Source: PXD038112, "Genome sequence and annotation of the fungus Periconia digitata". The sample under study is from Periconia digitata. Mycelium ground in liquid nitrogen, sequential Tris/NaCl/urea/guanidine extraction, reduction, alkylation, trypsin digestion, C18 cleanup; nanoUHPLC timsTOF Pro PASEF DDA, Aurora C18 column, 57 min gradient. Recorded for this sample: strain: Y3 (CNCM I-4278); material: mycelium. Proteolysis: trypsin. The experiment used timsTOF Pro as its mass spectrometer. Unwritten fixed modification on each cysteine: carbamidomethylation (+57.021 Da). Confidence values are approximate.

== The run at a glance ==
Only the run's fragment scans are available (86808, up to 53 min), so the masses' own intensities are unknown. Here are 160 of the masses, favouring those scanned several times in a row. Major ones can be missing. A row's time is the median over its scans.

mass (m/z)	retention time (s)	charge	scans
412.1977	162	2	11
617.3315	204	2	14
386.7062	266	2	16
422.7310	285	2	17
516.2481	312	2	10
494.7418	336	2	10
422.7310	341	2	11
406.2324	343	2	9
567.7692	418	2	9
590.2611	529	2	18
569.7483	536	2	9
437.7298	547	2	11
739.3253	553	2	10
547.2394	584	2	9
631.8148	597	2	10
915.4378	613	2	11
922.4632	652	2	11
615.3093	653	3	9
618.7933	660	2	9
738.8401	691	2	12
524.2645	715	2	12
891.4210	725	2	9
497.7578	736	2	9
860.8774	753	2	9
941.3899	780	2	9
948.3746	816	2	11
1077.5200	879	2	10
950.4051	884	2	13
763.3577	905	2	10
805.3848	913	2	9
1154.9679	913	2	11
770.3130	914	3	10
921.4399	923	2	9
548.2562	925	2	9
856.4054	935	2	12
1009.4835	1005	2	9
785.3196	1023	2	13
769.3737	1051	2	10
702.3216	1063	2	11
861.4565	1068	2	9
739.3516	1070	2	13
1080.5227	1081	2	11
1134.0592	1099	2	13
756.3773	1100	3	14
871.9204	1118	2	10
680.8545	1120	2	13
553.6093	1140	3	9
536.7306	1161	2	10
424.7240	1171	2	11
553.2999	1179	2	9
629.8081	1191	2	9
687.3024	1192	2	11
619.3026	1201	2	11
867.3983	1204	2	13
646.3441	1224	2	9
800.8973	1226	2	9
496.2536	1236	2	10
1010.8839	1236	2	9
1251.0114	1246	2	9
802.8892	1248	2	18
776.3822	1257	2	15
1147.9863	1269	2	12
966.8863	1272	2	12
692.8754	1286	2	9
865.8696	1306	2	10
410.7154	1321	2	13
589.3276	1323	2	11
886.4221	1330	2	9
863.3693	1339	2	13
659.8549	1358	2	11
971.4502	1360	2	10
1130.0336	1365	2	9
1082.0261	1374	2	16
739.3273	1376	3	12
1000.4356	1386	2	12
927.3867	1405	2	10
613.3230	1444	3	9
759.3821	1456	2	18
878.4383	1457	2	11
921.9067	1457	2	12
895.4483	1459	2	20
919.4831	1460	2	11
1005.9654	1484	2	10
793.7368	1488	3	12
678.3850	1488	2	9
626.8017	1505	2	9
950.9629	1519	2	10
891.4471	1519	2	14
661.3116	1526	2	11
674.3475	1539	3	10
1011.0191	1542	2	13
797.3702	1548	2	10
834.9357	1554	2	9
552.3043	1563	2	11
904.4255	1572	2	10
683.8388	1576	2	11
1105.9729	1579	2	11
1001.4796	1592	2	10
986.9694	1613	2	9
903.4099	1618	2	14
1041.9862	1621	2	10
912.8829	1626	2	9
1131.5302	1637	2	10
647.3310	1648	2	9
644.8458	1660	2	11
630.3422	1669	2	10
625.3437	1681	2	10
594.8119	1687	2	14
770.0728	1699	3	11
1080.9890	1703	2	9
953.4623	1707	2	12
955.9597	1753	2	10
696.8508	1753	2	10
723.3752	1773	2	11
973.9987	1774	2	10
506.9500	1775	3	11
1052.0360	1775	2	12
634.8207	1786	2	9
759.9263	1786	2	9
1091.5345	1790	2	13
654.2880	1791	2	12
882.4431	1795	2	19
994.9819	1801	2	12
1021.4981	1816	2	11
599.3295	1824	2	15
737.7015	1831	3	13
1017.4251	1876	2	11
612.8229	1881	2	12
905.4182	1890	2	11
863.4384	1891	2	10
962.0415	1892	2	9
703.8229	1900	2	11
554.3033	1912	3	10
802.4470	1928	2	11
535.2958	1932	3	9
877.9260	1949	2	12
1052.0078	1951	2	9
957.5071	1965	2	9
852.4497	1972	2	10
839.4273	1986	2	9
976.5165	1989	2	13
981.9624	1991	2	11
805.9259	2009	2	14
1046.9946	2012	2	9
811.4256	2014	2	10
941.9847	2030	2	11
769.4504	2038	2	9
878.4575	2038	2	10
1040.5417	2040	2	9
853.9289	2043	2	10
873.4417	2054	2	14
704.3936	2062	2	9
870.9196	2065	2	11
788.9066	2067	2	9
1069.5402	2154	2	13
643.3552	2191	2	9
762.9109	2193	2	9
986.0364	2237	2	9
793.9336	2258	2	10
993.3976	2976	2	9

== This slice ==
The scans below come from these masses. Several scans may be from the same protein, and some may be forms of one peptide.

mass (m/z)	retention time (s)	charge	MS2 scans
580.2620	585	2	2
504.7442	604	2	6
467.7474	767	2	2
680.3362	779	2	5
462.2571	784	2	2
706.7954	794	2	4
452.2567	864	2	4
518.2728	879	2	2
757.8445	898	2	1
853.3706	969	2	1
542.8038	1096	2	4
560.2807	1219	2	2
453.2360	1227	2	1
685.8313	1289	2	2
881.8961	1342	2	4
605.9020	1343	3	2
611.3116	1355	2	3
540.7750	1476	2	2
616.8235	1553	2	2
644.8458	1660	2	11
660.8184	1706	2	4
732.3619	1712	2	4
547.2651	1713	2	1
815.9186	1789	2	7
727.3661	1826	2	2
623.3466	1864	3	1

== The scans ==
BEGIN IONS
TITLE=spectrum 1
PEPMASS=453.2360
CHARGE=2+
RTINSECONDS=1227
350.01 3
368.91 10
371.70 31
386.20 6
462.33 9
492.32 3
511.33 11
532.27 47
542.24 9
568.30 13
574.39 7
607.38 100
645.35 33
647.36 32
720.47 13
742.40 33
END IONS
Ranking: {"YPIEDLR": "fairly confident, 90%"}
Ion assignments: [(371.70, "y6++"), (386.20, "y3-NH3"), (532.27, "y4"), (568.30, "internal PIEDL"), (645.35, "y5"), (742.40, "y6")]

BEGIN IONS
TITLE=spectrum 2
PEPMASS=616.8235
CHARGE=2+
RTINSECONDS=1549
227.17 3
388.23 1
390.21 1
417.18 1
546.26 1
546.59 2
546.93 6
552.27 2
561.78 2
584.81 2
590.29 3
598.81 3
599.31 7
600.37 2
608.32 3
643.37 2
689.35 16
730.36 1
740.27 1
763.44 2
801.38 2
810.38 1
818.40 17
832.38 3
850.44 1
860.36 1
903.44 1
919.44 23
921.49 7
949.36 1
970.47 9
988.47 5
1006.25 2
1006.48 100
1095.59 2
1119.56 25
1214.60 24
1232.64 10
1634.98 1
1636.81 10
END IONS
Ranking: {"ILSTEVEAGWK": "confident, 99%"}
Ion assignments: [(227.17, "b2"), (390.21, "y3"), (590.29, "y5"), (643.37, "b6"), (689.35, "y6"), (801.38, "y7-NH3"), (818.40, "y7"), (919.44, "y8"), (988.47, "y9-H2O"), (1006.48, "y9"), (1119.56, "y10"), (1232.64, "prec")]

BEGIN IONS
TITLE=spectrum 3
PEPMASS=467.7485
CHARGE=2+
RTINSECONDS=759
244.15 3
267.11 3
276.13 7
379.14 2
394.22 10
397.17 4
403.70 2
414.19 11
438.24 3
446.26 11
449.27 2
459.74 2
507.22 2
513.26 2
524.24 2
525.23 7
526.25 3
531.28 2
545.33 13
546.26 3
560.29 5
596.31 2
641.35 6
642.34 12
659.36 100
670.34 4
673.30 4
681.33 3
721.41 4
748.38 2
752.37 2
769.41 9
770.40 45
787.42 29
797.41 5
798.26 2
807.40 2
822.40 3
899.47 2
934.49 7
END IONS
Ranking: {"FQNVAEVK": "confident, 99%"}
Ion assignments: [(276.13, "b2"), (394.22, "y7++"), (414.19, "internal NVAE"), (446.26, "y4"), (545.33, "y5"), (560.29, "b5"), (641.35, "y6-H2O"), (642.34, "y6-NH3"), (659.36, "y6"), (769.41, "y7-H2O"), (770.40, "b7-H2O"), (787.42, "y7")]

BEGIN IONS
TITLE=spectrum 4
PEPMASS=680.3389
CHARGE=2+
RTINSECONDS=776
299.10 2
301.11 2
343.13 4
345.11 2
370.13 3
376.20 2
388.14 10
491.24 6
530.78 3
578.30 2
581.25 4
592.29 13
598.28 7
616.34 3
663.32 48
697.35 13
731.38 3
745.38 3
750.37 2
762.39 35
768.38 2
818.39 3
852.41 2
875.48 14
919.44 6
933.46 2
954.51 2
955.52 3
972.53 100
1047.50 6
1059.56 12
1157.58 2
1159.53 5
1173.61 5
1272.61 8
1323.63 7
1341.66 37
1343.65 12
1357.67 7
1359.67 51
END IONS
Ranking: {"ADNSPIVATDTQK": "confident, 99%"}
Ion assignments: [(301.11, "b3"), (370.13, "b4-H2O"), (388.14, "b4"), (491.24, "y4"), (578.30, "y11-H2O++"), (581.25, "b6-NH3"), (592.29, "y5"), (598.28, "b6"), (663.32, "y6"), (697.35, "b7"), (745.38, "y7-NH3"), (750.37, "b8-H2O"), (762.39, "y7"), (768.38, "b8"), (852.41, "b9-NH3"), (875.48, "y8"), (954.51, "y9-H2O"), (972.53, "y9"), (1059.56, "y10"), (1173.61, "y11"), (1359.67, "prec")]

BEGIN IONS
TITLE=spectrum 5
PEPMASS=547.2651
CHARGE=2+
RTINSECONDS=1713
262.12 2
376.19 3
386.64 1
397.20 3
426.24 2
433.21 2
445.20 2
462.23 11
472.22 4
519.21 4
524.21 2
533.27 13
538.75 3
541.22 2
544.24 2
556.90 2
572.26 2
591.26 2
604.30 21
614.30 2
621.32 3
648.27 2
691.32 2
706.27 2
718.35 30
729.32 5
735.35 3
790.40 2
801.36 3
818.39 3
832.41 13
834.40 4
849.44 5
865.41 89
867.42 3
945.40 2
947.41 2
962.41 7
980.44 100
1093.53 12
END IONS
Ranking: {"IDFNAAWEK": "confident, 99%"}
Ion assignments: [(262.12, "internal FN"), (376.19, "b3"), (433.21, "y7++"), (445.20, "y3-NH3"), (462.23, "y3"), (472.22, "b4-H2O"), (533.27, "y4"), (538.75, "prec-NH3++"), (544.24, "b5-NH3"), (604.30, "y5"), (614.30, "b6-H2O"), (718.35, "y6"), (801.36, "b7-NH3"), (818.39, "b7"), (865.41, "y7"), (947.41, "b8"), (962.41, "y8-H2O"), (980.44, "y8"), (1093.53, "prec")]

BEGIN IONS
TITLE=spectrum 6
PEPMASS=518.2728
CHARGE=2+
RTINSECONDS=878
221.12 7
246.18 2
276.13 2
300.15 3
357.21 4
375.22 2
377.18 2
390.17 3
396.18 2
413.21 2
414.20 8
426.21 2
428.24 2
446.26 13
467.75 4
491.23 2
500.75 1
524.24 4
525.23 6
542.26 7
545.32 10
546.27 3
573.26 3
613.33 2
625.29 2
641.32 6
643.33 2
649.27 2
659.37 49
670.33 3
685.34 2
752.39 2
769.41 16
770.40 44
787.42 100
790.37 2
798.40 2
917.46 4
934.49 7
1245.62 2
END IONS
Relative to scan 3, the neutral mass is about 101.05 Da heavier. Recurring here: that scan's y4, y5, y6 and y7. Moved by the same mass: that scan's b2 to 377.18 (b3 here).
Ranking: {"TFQNVAEVK": "confident, 99%"}
Ion assignments: [(221.12, "a2"), (246.18, "y2"), (276.13, "internal FQ"), (300.15, "internal VAE"), (357.21, "y3-H2O"), (375.22, "y3"), (377.18, "b3"), (390.17, "internal FQN"), (413.21, "internal QNVA"), (414.20, "internal NVAE"), (428.24, "y4-H2O"), (446.26, "y4"), (467.75, "y8++"), (491.23, "b4"), (545.32, "y5"), (573.26, "b5-NH3"), (659.37, "y6"), (769.41, "y7-H2O"), (770.40, "y7-NH3"), (787.42, "y7"), (790.37, "b7"), (917.46, "y8-NH3"), (934.49, "y8")]

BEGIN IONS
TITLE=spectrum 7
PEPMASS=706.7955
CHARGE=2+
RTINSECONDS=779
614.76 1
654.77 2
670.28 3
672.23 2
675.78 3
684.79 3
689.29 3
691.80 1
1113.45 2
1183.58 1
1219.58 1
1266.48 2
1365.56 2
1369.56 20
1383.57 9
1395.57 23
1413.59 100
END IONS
Ranking: no confident match

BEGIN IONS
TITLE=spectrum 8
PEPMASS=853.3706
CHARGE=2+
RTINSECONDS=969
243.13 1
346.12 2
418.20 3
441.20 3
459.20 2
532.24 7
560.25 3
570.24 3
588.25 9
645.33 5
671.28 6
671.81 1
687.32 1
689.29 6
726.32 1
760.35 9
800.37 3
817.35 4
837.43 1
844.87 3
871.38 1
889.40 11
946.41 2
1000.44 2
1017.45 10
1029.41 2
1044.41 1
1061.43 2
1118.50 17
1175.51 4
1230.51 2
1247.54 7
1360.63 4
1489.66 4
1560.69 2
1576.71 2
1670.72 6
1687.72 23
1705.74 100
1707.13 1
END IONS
Ranking: {"ESELETQEDLNNER": "confident, 99%"}
Ion assignments: [(243.13, "internal EL"), (346.12, "b3"), (418.20, "y3"), (441.20, "b4-H2O"), (532.24, "y4"), (560.25, "a5"), (570.24, "b5-H2O"), (588.25, "b5"), (645.33, "y5"), (671.28, "b6-H2O"), (671.81, "y11-H2O++"), (689.29, "b6"), (760.35, "y6"), (817.35, "b7"), (844.87, "prec-NH3++"), (871.38, "y7-H2O"), (889.40, "y7"), (946.41, "b8"), (1000.44, "y8-NH3"), (1017.45, "y8"), (1044.41, "b9-NH3"), (1061.43, "b9"), (1118.50, "y9"), (1230.51, "y10-NH3"), (1247.54, "y10"), (1360.63, "y11"), (1489.66, "y12"), (1576.71, "y13"), (1705.74, "prec")]

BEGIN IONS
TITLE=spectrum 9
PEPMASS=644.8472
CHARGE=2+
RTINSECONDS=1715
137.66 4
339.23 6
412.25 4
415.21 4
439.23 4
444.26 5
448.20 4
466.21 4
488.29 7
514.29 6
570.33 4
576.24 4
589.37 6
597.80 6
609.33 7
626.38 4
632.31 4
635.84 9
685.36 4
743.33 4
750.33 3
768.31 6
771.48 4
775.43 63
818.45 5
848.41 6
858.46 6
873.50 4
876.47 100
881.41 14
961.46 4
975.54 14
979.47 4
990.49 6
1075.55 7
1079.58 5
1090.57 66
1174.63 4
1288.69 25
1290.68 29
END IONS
Ranking: {"VVDVTGETLSLR": "fairly confident, 90%"}
Ion assignments: [(415.21, "internal VDVT"), (488.29, "y9++"), (514.29, "b5"), (589.37, "y5"), (635.84, "prec-H2O++"), (775.43, "y7"), (858.46, "y8-H2O"), (876.47, "y8"), (975.54, "y9"), (1090.57, "y10")]

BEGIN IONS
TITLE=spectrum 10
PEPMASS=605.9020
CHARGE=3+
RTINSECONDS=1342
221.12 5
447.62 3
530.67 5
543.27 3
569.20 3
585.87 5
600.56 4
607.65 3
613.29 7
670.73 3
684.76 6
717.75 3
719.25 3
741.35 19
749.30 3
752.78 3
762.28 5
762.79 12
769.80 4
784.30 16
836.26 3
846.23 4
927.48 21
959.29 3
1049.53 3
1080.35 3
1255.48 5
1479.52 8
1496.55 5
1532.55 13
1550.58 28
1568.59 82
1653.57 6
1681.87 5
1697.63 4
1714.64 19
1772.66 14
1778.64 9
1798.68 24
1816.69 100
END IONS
Ranking: {"TFAEDNSASVQATMYK with an iron(III) ion in place of three protons (+52.911 Da) (unlocalised)": "tentative, 40%", "another sequence or form": "tentative, 60%"}
Ion assignments: [(221.12, "a2"), (543.27, "y10++"), (613.29, "y5"), (741.35, "y6"), (784.30, "y14++"), (1479.52, "y13-NH3"), (1496.55, "y13"), (1550.58, "y14-NH3"), (1697.63, "y15-NH3"), (1714.64, "y15")]

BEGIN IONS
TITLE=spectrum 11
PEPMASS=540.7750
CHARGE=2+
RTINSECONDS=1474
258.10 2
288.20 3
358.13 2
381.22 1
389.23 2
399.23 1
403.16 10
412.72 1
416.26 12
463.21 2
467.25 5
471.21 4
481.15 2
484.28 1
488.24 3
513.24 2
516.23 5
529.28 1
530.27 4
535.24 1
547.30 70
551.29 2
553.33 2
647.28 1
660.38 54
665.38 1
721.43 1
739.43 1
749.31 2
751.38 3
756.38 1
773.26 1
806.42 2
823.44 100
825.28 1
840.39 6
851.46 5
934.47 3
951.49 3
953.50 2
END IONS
Ranking: {"EQYLMQIR": "confident, 99%"}
Ion assignments: [(258.10, "b2"), (288.20, "y2"), (399.23, "y3-NH3"), (403.16, "b3-H2O"), (416.26, "y3"), (516.23, "b4-H2O"), (529.28, "y4-H2O"), (530.27, "y4-NH3"), (547.30, "y4"), (647.28, "b5-H2O"), (660.38, "y5"), (806.42, "y6-NH3"), (823.44, "y6"), (934.47, "y7-NH3"), (951.49, "y7")]

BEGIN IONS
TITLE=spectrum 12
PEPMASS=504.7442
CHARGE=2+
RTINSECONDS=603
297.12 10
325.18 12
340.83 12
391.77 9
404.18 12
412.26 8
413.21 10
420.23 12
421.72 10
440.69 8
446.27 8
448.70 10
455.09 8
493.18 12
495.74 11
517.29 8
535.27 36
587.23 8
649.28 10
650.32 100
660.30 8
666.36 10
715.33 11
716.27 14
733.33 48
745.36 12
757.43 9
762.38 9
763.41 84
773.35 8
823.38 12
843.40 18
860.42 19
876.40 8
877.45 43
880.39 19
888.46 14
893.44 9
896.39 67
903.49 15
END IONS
Ranking: {"MNIDGKPHP": "confident, 98%"}
Ion assignments: [(420.23, "internal GKPH"), (495.74, "prec-H2O++"), (650.32, "y6"), (763.41, "y7"), (860.42, "y8-NH3"), (876.40, "b8-NH3"), (877.45, "y8"), (893.44, "b8")]

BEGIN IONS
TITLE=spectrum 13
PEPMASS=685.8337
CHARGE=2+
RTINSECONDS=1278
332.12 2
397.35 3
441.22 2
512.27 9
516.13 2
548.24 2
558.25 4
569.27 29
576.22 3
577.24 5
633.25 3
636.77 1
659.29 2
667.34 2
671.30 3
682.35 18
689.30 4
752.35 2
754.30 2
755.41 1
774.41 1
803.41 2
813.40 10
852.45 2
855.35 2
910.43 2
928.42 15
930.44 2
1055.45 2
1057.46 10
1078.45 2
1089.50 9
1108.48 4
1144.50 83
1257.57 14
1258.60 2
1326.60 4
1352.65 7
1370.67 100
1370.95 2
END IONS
Ranking: {"LISEDMLGAEHR": "confident, 99%"}
Ion assignments: [(441.22, "y3"), (569.27, "y5"), (671.30, "b6-H2O"), (682.35, "y6"), (813.40, "y7"), (928.42, "y8"), (930.44, "b9"), (1057.46, "y9"), (1144.50, "y10"), (1257.57, "y11"), (1370.67, "prec")]

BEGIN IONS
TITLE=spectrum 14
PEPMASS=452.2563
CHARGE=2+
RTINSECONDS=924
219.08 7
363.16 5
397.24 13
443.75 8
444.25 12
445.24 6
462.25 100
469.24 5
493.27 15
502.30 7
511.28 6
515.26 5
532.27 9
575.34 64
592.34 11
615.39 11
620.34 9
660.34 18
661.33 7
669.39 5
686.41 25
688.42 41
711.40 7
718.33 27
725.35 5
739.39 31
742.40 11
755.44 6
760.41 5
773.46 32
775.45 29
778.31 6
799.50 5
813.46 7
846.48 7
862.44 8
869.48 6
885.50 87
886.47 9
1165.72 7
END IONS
Ranking: {"QSIISVEK": "fairly confident, 85%", "another sequence or form": "doubtful, 15%"}
Ion assignments: [(443.75, "prec-NH3++"), (444.25, "y4-H2O"), (462.25, "y4"), (511.28, "b5-H2O"), (575.34, "y5"), (688.42, "y6"), (739.39, "b7-H2O"), (775.45, "y7")]

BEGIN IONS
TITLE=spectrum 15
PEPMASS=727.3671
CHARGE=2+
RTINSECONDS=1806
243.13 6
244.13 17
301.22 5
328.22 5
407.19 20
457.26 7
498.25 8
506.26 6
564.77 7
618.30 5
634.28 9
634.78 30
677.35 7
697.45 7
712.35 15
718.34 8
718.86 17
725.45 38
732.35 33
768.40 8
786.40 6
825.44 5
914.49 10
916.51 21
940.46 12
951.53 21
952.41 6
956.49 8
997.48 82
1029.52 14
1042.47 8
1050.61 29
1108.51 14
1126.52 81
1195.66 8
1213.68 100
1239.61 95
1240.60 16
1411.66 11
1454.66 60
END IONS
Ranking: {"TLLEGDIDVSYTK": "confident, 99%"}
Ion assignments: [(243.13, "internal LE"), (328.22, "b3"), (457.26, "b4"), (498.25, "y4"), (712.35, "y6"), (718.86, "prec-NH3++"), (825.44, "y7"), (940.46, "y8"), (956.49, "b9"), (997.48, "y9"), (1108.51, "y10-H2O"), (1126.52, "y10"), (1239.61, "y11")]

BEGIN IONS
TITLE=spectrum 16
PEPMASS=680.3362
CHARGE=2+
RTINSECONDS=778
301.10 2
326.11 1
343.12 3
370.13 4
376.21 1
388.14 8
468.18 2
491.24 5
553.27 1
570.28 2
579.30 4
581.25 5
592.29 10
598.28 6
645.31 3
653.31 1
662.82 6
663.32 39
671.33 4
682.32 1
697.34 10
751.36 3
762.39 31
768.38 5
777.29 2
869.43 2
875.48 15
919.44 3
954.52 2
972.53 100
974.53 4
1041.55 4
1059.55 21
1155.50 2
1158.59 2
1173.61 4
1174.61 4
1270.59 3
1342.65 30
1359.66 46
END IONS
The same precursor as scan 4 and at about the same time. Shared peaks include scan 4's y4, y5, y6, y7, y8, y9, y10 and y11.
Ranking: {"ADNSPIVATDTQK": "confident, 99%"}
Ion assignments: [(370.13, "b4-H2O"), (376.21, "y3"), (388.14, "b4"), (468.18, "b5-NH3"), (491.24, "y4"), (570.28, "a6"), (581.25, "b6-NH3"), (592.29, "y5"), (598.28, "b6"), (645.31, "y6-H2O"), (663.32, "y6"), (671.33, "prec-H2O++"), (697.34, "b7"), (751.36, "b8-NH3"), (762.39, "y7"), (768.38, "b8"), (869.43, "b9"), (875.48, "y8"), (954.52, "y9-H2O"), (972.53, "y9"), (1041.55, "y10-H2O"), (1059.55, "y10"), (1173.61, "y11"), (1359.66, "prec")]

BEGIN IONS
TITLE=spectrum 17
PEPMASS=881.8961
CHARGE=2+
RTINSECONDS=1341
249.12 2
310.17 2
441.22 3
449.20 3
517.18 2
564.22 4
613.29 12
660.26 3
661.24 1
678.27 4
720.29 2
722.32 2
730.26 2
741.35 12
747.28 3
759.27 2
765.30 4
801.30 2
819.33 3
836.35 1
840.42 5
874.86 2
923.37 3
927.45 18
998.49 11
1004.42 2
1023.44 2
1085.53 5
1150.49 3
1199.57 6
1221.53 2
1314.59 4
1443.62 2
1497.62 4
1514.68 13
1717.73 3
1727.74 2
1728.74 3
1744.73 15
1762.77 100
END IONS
Ranking: {"TFAEDNSASVQATMYK": "confident, 99%"}
Ion assignments: [(249.12, "b2"), (310.17, "y2"), (441.22, "y3"), (449.20, "b4"), (564.22, "b5"), (613.29, "y5"), (660.26, "b6-H2O"), (661.24, "b6-NH3"), (678.27, "b6"), (722.32, "y13++"), (741.35, "y6"), (747.28, "b7-H2O"), (765.30, "b7"), (819.33, "b8-NH3"), (836.35, "b8"), (840.42, "y7"), (923.37, "b9"), (927.45, "y8"), (998.49, "y9"), (1004.42, "b10-H2O"), (1085.53, "y10"), (1150.49, "b11"), (1199.57, "y11"), (1221.53, "b12"), (1314.59, "y12"), (1443.62, "y13"), (1497.62, "y14-NH3"), (1514.68, "y14")]

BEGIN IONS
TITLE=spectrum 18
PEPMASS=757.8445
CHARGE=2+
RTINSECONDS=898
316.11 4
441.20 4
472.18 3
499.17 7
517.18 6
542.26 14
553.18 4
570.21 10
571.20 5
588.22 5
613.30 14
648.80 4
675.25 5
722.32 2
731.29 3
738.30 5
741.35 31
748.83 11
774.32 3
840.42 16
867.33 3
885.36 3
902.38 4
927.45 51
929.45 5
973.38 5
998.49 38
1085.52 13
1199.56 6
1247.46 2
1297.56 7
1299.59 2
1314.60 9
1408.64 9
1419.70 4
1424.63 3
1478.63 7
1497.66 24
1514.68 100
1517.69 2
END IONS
Against scan 17, the neutral mass is about 248.10 Da lighter. Recurring here: that scan's y6, y7, y8, y9, y10, y11, y12 and y13++. Moved by the same mass: scan 17's b9 to 675.25 (b7 here), b11 to 902.38 (b9 here).
Ranking: {"AEDNSASVQATMYK": "confident, 99%"}
Ion assignments: [(316.11, "b3"), (499.17, "b5-H2O"), (517.18, "b5"), (542.26, "y4"), (570.21, "b6-H2O"), (571.20, "b6-NH3"), (588.22, "b6"), (613.30, "y5"), (648.80, "y12-H2O++"), (675.25, "b7"), (722.32, "y13++"), (741.35, "y6"), (748.83, "prec-H2O++"), (774.32, "b8"), (840.42, "y7"), (885.36, "b9-NH3"), (902.38, "b9"), (927.45, "y8"), (998.49, "y9"), (1085.52, "y10"), (1199.56, "y11"), (1297.56, "y12-NH3"), (1314.60, "y12")]

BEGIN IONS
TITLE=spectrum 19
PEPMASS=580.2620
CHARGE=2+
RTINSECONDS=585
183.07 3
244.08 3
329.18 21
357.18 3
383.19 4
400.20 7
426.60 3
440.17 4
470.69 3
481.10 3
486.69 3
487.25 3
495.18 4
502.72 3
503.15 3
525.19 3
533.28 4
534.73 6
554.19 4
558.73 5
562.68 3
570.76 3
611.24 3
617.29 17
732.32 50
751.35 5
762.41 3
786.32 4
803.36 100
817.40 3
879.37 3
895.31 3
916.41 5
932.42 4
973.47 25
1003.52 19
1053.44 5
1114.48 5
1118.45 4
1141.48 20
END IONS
Ranking: {"GEGLADDQGAAR": "fairly confident, 90%"}
Ion assignments: [(329.18, "a4"), (357.18, "b4"), (617.29, "y6"), (732.32, "y7"), (786.32, "b8"), (803.36, "y8"), (973.47, "y10")]

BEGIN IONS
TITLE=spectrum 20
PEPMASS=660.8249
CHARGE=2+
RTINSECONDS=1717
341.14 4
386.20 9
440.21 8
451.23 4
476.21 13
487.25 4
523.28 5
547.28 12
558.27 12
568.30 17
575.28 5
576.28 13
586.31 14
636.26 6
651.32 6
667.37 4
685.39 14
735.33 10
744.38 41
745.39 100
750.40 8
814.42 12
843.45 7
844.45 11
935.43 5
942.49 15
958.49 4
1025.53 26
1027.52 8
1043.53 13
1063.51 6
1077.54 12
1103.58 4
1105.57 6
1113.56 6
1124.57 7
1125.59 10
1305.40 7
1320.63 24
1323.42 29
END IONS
Ranking: {"TGVQTVVEQTVC": "confident, 99%"}
Ion assignments: [(386.20, "b4"), (487.25, "b5"), (568.30, "b6-H2O"), (586.31, "b6"), (636.26, "y5"), (667.37, "b7-H2O"), (685.39, "b7"), (735.33, "y6"), (814.42, "b8"), (935.43, "y8"), (942.49, "b9"), (1025.53, "b10-H2O"), (1043.53, "b10"), (1063.51, "y9"), (1124.57, "b11-H2O"), (1125.59, "b11-NH3"), (1320.63, "prec")]

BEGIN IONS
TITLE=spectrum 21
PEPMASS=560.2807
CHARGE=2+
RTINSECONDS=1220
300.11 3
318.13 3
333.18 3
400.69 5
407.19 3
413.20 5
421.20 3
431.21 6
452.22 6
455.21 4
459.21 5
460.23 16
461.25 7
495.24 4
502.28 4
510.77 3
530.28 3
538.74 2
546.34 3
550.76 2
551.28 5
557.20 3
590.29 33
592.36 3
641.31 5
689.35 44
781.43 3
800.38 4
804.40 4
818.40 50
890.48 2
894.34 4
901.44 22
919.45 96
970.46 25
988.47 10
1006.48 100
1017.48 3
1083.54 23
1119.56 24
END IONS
Relative to scan 2, this peptide measures about 113.09 Da lighter. The peaks in common include scan 2's y5, y6, y7, y8 and y9. Shifted by that mass: that scan's b6 to 530.28 (b5 here).
Ranking: {"LSTEVEAGWK": "confident, 99%"}
Ion assignments: [(333.18, "y2"), (400.69, "y7-H2O++"), (413.20, "b4-H2O"), (431.21, "b4"), (459.21, "internal TEVE"), (460.23, "y8++"), (461.25, "y4"), (495.24, "y9-NH3++"), (502.28, "a5"), (530.28, "b5"), (551.28, "prec-H2O++"), (590.29, "y5"), (641.31, "b6-H2O"), (689.35, "y6"), (800.38, "y7-H2O"), (818.40, "y7"), (901.44, "y8-H2O"), (919.45, "y8"), (988.47, "y9-H2O"), (1006.48, "y9"), (1119.56, "prec")]

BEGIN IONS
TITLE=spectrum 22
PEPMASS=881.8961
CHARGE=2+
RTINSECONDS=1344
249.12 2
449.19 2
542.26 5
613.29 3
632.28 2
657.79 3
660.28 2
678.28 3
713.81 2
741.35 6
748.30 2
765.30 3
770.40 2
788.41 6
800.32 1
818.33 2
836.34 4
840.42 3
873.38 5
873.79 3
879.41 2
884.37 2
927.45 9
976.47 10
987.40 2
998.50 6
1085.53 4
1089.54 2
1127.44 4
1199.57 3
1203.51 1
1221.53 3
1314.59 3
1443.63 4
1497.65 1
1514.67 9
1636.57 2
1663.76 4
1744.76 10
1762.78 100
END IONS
The same precursor as scan 17 and at about the same time. The peaks in common include scan 17's y7, y8, y9, y10, y11, y12, y13 and y14.
Ranking: {"TFAEDNSASVQATMYK": "confident, 99%"}
Ion assignments: [(249.12, "b2"), (449.19, "b4"), (542.26, "y4"), (613.29, "y5"), (657.79, "y12++"), (678.28, "b6"), (713.81, "y13-NH3++"), (741.35, "y6"), (765.30, "b7"), (818.33, "b8-H2O"), (836.34, "b8"), (840.42, "y7"), (873.38, "prec-NH3++"), (927.45, "y8"), (998.50, "y9"), (1085.53, "y10"), (1199.57, "y11"), (1203.51, "b12-H2O"), (1221.53, "b12"), (1314.59, "y12"), (1443.63, "y13"), (1497.65, "y14-NH3"), (1514.67, "y14"), (1762.78, "prec")]

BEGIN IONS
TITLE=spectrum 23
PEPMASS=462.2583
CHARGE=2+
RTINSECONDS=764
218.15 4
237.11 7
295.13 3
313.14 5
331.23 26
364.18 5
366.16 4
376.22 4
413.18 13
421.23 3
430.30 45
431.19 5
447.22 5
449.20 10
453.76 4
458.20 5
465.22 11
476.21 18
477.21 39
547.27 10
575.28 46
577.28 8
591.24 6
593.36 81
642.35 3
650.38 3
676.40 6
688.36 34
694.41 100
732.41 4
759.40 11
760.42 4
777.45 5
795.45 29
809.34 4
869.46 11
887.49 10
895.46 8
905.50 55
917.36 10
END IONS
Ranking: {"QTTYVLAK": "confident, 99%"}
Ion assignments: [(218.15, "y2"), (313.14, "b3-H2O"), (331.23, "y3"), (364.18, "internal TYV"), (366.16, "internal TTY"), (376.22, "internal YVL"), (430.30, "y4"), (476.21, "b4-H2O"), (575.28, "b5-H2O"), (593.36, "y5"), (676.40, "y6-H2O"), (688.36, "b6-H2O"), (694.41, "y6"), (759.40, "b7-H2O"), (777.45, "y7-H2O"), (795.45, "y7")]

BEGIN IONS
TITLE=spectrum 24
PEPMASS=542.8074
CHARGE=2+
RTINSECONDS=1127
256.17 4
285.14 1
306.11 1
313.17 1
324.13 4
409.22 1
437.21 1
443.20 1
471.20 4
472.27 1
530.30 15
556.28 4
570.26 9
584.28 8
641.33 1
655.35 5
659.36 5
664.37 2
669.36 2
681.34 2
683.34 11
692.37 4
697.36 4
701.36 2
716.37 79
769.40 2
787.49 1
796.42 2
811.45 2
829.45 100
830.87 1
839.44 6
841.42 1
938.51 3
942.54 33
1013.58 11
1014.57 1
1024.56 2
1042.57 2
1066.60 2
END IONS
Ranking: {"AAILGEHFVK": "confident, 99%"}
Ion assignments: [(256.17, "b3"), (324.13, "internal GEH"), (437.21, "internal LGEH"), (471.20, "internal GEHF"), (530.30, "y4"), (659.36, "y5"), (692.37, "b7"), (716.37, "y6"), (811.45, "y7-H2O"), (829.45, "y7"), (839.44, "b8"), (938.51, "b9"), (942.54, "y8"), (1013.58, "y9")]

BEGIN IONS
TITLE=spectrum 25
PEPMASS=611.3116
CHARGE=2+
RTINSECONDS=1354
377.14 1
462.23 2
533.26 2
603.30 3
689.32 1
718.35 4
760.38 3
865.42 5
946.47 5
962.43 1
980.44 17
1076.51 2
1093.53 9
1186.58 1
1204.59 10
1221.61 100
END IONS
Against scan 5, this peptide measures about 128.09 Da heavier. Shared peaks include that scan's y3, y6, y7 and y8. Shifted by that mass: that scan's b7 to 946.47 (b8 here).
Ranking: {"KIDFNAAWEK": "confident, 99%"}
Ion assignments: [(377.14, "internal DFN"), (462.23, "y3"), (718.35, "y6"), (865.42, "y7"), (946.47, "b8"), (962.43, "y8-H2O"), (980.44, "y8"), (1076.51, "y9-NH3"), (1093.53, "y9"), (1221.61, "prec")]

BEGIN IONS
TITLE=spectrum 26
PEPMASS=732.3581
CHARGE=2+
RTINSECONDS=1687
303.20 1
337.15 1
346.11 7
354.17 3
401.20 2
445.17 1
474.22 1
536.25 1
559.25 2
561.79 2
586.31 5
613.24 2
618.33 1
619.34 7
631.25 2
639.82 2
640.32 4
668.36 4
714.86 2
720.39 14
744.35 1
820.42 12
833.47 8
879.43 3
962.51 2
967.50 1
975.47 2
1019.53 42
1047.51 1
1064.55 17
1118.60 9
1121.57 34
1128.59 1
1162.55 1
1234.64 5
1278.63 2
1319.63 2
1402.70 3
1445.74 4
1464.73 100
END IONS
Ranking: {"ANCVGEITPEFVK": "confident, 99%"}
Ion assignments: [(346.11, "b3"), (401.20, "internal GEIT"), (613.24, "b6-H2O"), (619.34, "y5"), (631.25, "b6"), (639.82, "y11++"), (720.39, "y6"), (833.47, "y7"), (962.51, "y8"), (1019.53, "y9"), (1118.60, "y10"), (1278.63, "y11")]

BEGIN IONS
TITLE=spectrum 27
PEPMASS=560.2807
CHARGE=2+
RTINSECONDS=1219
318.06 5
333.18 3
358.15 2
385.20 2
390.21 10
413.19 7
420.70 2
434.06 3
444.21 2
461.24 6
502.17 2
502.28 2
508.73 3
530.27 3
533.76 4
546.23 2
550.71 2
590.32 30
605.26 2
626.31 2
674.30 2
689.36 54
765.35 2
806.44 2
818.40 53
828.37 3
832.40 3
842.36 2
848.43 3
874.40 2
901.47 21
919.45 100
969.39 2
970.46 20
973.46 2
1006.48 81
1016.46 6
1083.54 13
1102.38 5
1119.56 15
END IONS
Same precursor as scan 21 and at about the same time. The peaks in common include that scan's b5, y4, y6, y7, y8 and y9.
Ranking: {"LSTEVEAGWK": "confident, 99%"}
Ion assignments: [(390.21, "y3"), (461.24, "y4"), (502.28, "a5"), (530.27, "b5"), (689.36, "y6"), (818.40, "y7"), (919.45, "y8"), (973.46, "b9"), (1006.48, "y9"), (1119.56, "prec")]

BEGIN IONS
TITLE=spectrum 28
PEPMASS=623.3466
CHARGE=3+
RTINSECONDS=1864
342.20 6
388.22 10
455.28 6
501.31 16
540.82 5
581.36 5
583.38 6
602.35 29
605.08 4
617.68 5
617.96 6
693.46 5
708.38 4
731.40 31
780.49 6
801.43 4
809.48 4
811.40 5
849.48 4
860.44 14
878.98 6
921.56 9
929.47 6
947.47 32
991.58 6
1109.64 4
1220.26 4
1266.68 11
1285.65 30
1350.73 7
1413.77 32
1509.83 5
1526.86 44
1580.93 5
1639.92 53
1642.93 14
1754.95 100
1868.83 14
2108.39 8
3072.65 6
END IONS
Ranking: {"IDLLKPQLSEETIVNR": "confident, 99%"}
Ion assignments: [(342.20, "b3"), (388.22, "y3"), (455.28, "b4"), (501.31, "y4"), (583.38, "b5"), (602.35, "y5"), (617.68, "prec-NH3+++"), (731.40, "y6"), (860.44, "y7"), (921.56, "b8"), (929.47, "y8-H2O"), (947.47, "y8"), (991.58, "b9-NH3"), (1266.68, "b11"), (1285.65, "y11"), (1350.73, "b12-NH3"), (1413.77, "y12"), (1509.83, "y13-NH3"), (1526.86, "y13"), (1639.92, "y14"), (1754.95, "y15")]

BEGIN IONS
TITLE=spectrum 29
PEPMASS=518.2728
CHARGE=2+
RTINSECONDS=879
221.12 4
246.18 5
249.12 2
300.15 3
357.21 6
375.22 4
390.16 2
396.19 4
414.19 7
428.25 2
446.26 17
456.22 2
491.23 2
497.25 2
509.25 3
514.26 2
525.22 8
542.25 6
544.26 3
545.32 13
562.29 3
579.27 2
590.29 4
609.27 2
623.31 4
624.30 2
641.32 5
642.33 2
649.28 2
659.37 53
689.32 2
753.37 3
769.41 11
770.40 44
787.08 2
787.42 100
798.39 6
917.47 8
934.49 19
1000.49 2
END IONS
The same precursor as scan 6 and at about the same time. The peaks in common include that scan's b4, y2, y3, y4, y5, y6, y7 and y8.
Ranking: {"TFQNVAEVK": "confident, 99%"}
Ion assignments: [(221.12, "a2"), (246.18, "y2"), (249.12, "b2"), (357.21, "y3-H2O"), (375.22, "y3"), (428.25, "y4-H2O"), (446.26, "y4"), (491.23, "b4"), (545.32, "y5"), (562.29, "a5"), (590.29, "b5"), (642.33, "y6-NH3"), (659.37, "y6"), (769.41, "y7-H2O"), (770.40, "y7-NH3"), (787.42, "y7"), (917.47, "y8-NH3"), (934.49, "y8")]

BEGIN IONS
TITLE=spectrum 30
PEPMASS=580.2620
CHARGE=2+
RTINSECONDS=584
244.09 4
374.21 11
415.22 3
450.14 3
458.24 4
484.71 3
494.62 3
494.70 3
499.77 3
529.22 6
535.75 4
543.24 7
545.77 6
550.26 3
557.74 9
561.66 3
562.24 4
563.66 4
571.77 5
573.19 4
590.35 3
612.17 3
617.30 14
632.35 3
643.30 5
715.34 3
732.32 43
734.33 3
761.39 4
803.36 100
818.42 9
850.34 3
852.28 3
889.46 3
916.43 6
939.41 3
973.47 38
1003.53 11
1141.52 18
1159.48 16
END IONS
Same precursor as scan 19 and at about the same time. Shared peaks include scan 19's y6, y7, y8 and y10.
Ranking: {"GEGLADDQGAAR": "confident, 99%"}
Ion assignments: [(244.09, "b3"), (374.21, "y4"), (543.24, "b6"), (617.30, "y6"), (732.32, "y7"), (803.36, "y8"), (916.43, "y9"), (973.47, "y10")]

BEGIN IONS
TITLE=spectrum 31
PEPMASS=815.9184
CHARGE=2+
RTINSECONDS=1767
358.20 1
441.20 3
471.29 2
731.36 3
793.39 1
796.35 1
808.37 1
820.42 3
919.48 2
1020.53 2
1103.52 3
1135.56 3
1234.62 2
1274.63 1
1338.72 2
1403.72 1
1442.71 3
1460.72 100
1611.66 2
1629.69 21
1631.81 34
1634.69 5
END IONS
Ranking: {"AVPEVDTVDYALPNK": "confident, 99%"}
Ion assignments: [(358.20, "y3"), (441.20, "internal PEVD"), (471.29, "y4"), (820.42, "y7"), (919.48, "y8"), (1020.53, "y9"), (1135.56, "y10"), (1234.62, "y11"), (1442.71, "y13-H2O"), (1460.72, "y13")]

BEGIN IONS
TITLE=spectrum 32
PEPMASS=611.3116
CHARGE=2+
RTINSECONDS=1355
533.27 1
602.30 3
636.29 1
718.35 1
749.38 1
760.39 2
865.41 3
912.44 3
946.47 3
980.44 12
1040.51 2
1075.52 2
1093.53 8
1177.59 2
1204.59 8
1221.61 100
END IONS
Same precursor as scan 25 and at about the same time. Shared peaks include that scan's b8, y6, y7, y8 and y9.
Ranking: {"KIDFNAAWEK": "confident, 99%"}
Ion assignments: [(533.27, "y4"), (602.30, "prec-H2O++"), (718.35, "y6"), (760.39, "b7"), (865.41, "y7"), (946.47, "b8"), (980.44, "y8"), (1075.52, "b9"), (1093.53, "y9"), (1221.61, "prec")]

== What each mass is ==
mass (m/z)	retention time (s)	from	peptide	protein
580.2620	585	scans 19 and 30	GEGLADDQGAAR	DNA replication licensing factor MCM6 (A0A9W4XHM4)
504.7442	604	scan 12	MNIDGKPHP	Uricase (A0A9W4UQQ3)
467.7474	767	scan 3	FQNVAEVK	Uricase (A0A9W4UQQ3)
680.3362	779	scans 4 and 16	ADNSPIVATDTQK	Uricase (A0A9W4UQQ3)
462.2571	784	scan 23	QTTYVLAK	Uricase (A0A9W4UQQ3)
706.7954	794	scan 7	not assigned	-
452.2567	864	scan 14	QSIISVEK	DNA replication licensing factor MCM6 (A0A9W4XHM4)
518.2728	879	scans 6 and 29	TFQNVAEVK	Uricase (A0A9W4UQQ3)
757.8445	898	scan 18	AEDNSASVQATMYK	Uricase (A0A9W4UQQ3)
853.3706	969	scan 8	ESELETQEDLNNER	DNA replication licensing factor MCM6 (A0A9W4XHM4)
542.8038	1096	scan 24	AAILGEHFVK	Uricase (A0A9W4UQQ3)
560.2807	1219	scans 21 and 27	LSTEVEAGWK	Uricase (A0A9W4UQQ3)
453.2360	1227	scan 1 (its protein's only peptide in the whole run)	YPIEDLR	Uncharacterized protein (A0A9W4XQT5) (rests on one peptide)
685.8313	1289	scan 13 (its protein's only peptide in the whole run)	LISEDMLGAEHR	RING-type E3 ubiquitin transferase (A0A9W4UDS6) (rests on one peptide)
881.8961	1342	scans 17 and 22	TFAEDNSASVQATMYK	Uricase (A0A9W4UQQ3)
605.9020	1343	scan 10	TFAEDNSASVQATMYK, carrying an iron(III) ion in place of three protons (+52.911 Da) at an undetermined site (only a guess)	Uricase (A0A9W4UQQ3), if the peptide is right
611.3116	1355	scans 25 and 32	KIDFNAAWEK	Uricase (A0A9W4UQQ3)
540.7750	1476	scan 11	EQYLMQIR	DNA replication licensing factor MCM6 (A0A9W4XHM4)
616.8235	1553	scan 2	ILSTEVEAGWK	Uricase (A0A9W4UQQ3)
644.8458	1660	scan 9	VVDVTGETLSLR	DNA replication licensing factor MCM6 (A0A9W4XHM4)
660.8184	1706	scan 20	TGVQTVVEQTVC	Uricase (A0A9W4UQQ3)
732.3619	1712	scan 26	ANCVGEITPEFVK	DNA replication licensing factor MCM6 (A0A9W4XHM4)
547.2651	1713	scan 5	IDFNAAWEK	Uricase (A0A9W4UQQ3)
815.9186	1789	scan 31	AVPEVDTVDYALPNK	Uricase (A0A9W4UQQ3)
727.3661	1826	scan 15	TLLEGDIDVSYTK	Uricase (A0A9W4UQQ3)
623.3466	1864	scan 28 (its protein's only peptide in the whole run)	IDLLKPQLSEETIVNR	O-acyltransferase (A0A9W4UE90) (rests on one peptide)

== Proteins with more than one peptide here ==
- Scans 2, 3, 4, 5, 6, 12, 15, 16, 17, 18, 20, 21, 22, 23, 24, 25, 27, 29, 31 and 32: 15 peptides of Uricase (PDIGIT_LOCUS13521, A0A9W4UQQ3). These scans cover residues 25-70, 81-90, 110-118, 178-188, 191-209, 217-232 and 240-254 of its 299 residues. Scan 10 may belong here too.
- Scans 8, 9, 11, 14, 19, 26 and 30: 6 peptides of DNA replication licensing factor MCM6 (PDIGIT_LOCUS1889, A0A9W4XHM4). These scans cover residues 78-89, 773-785, 793-800, 906-919 and 932-951 of its 970 residues.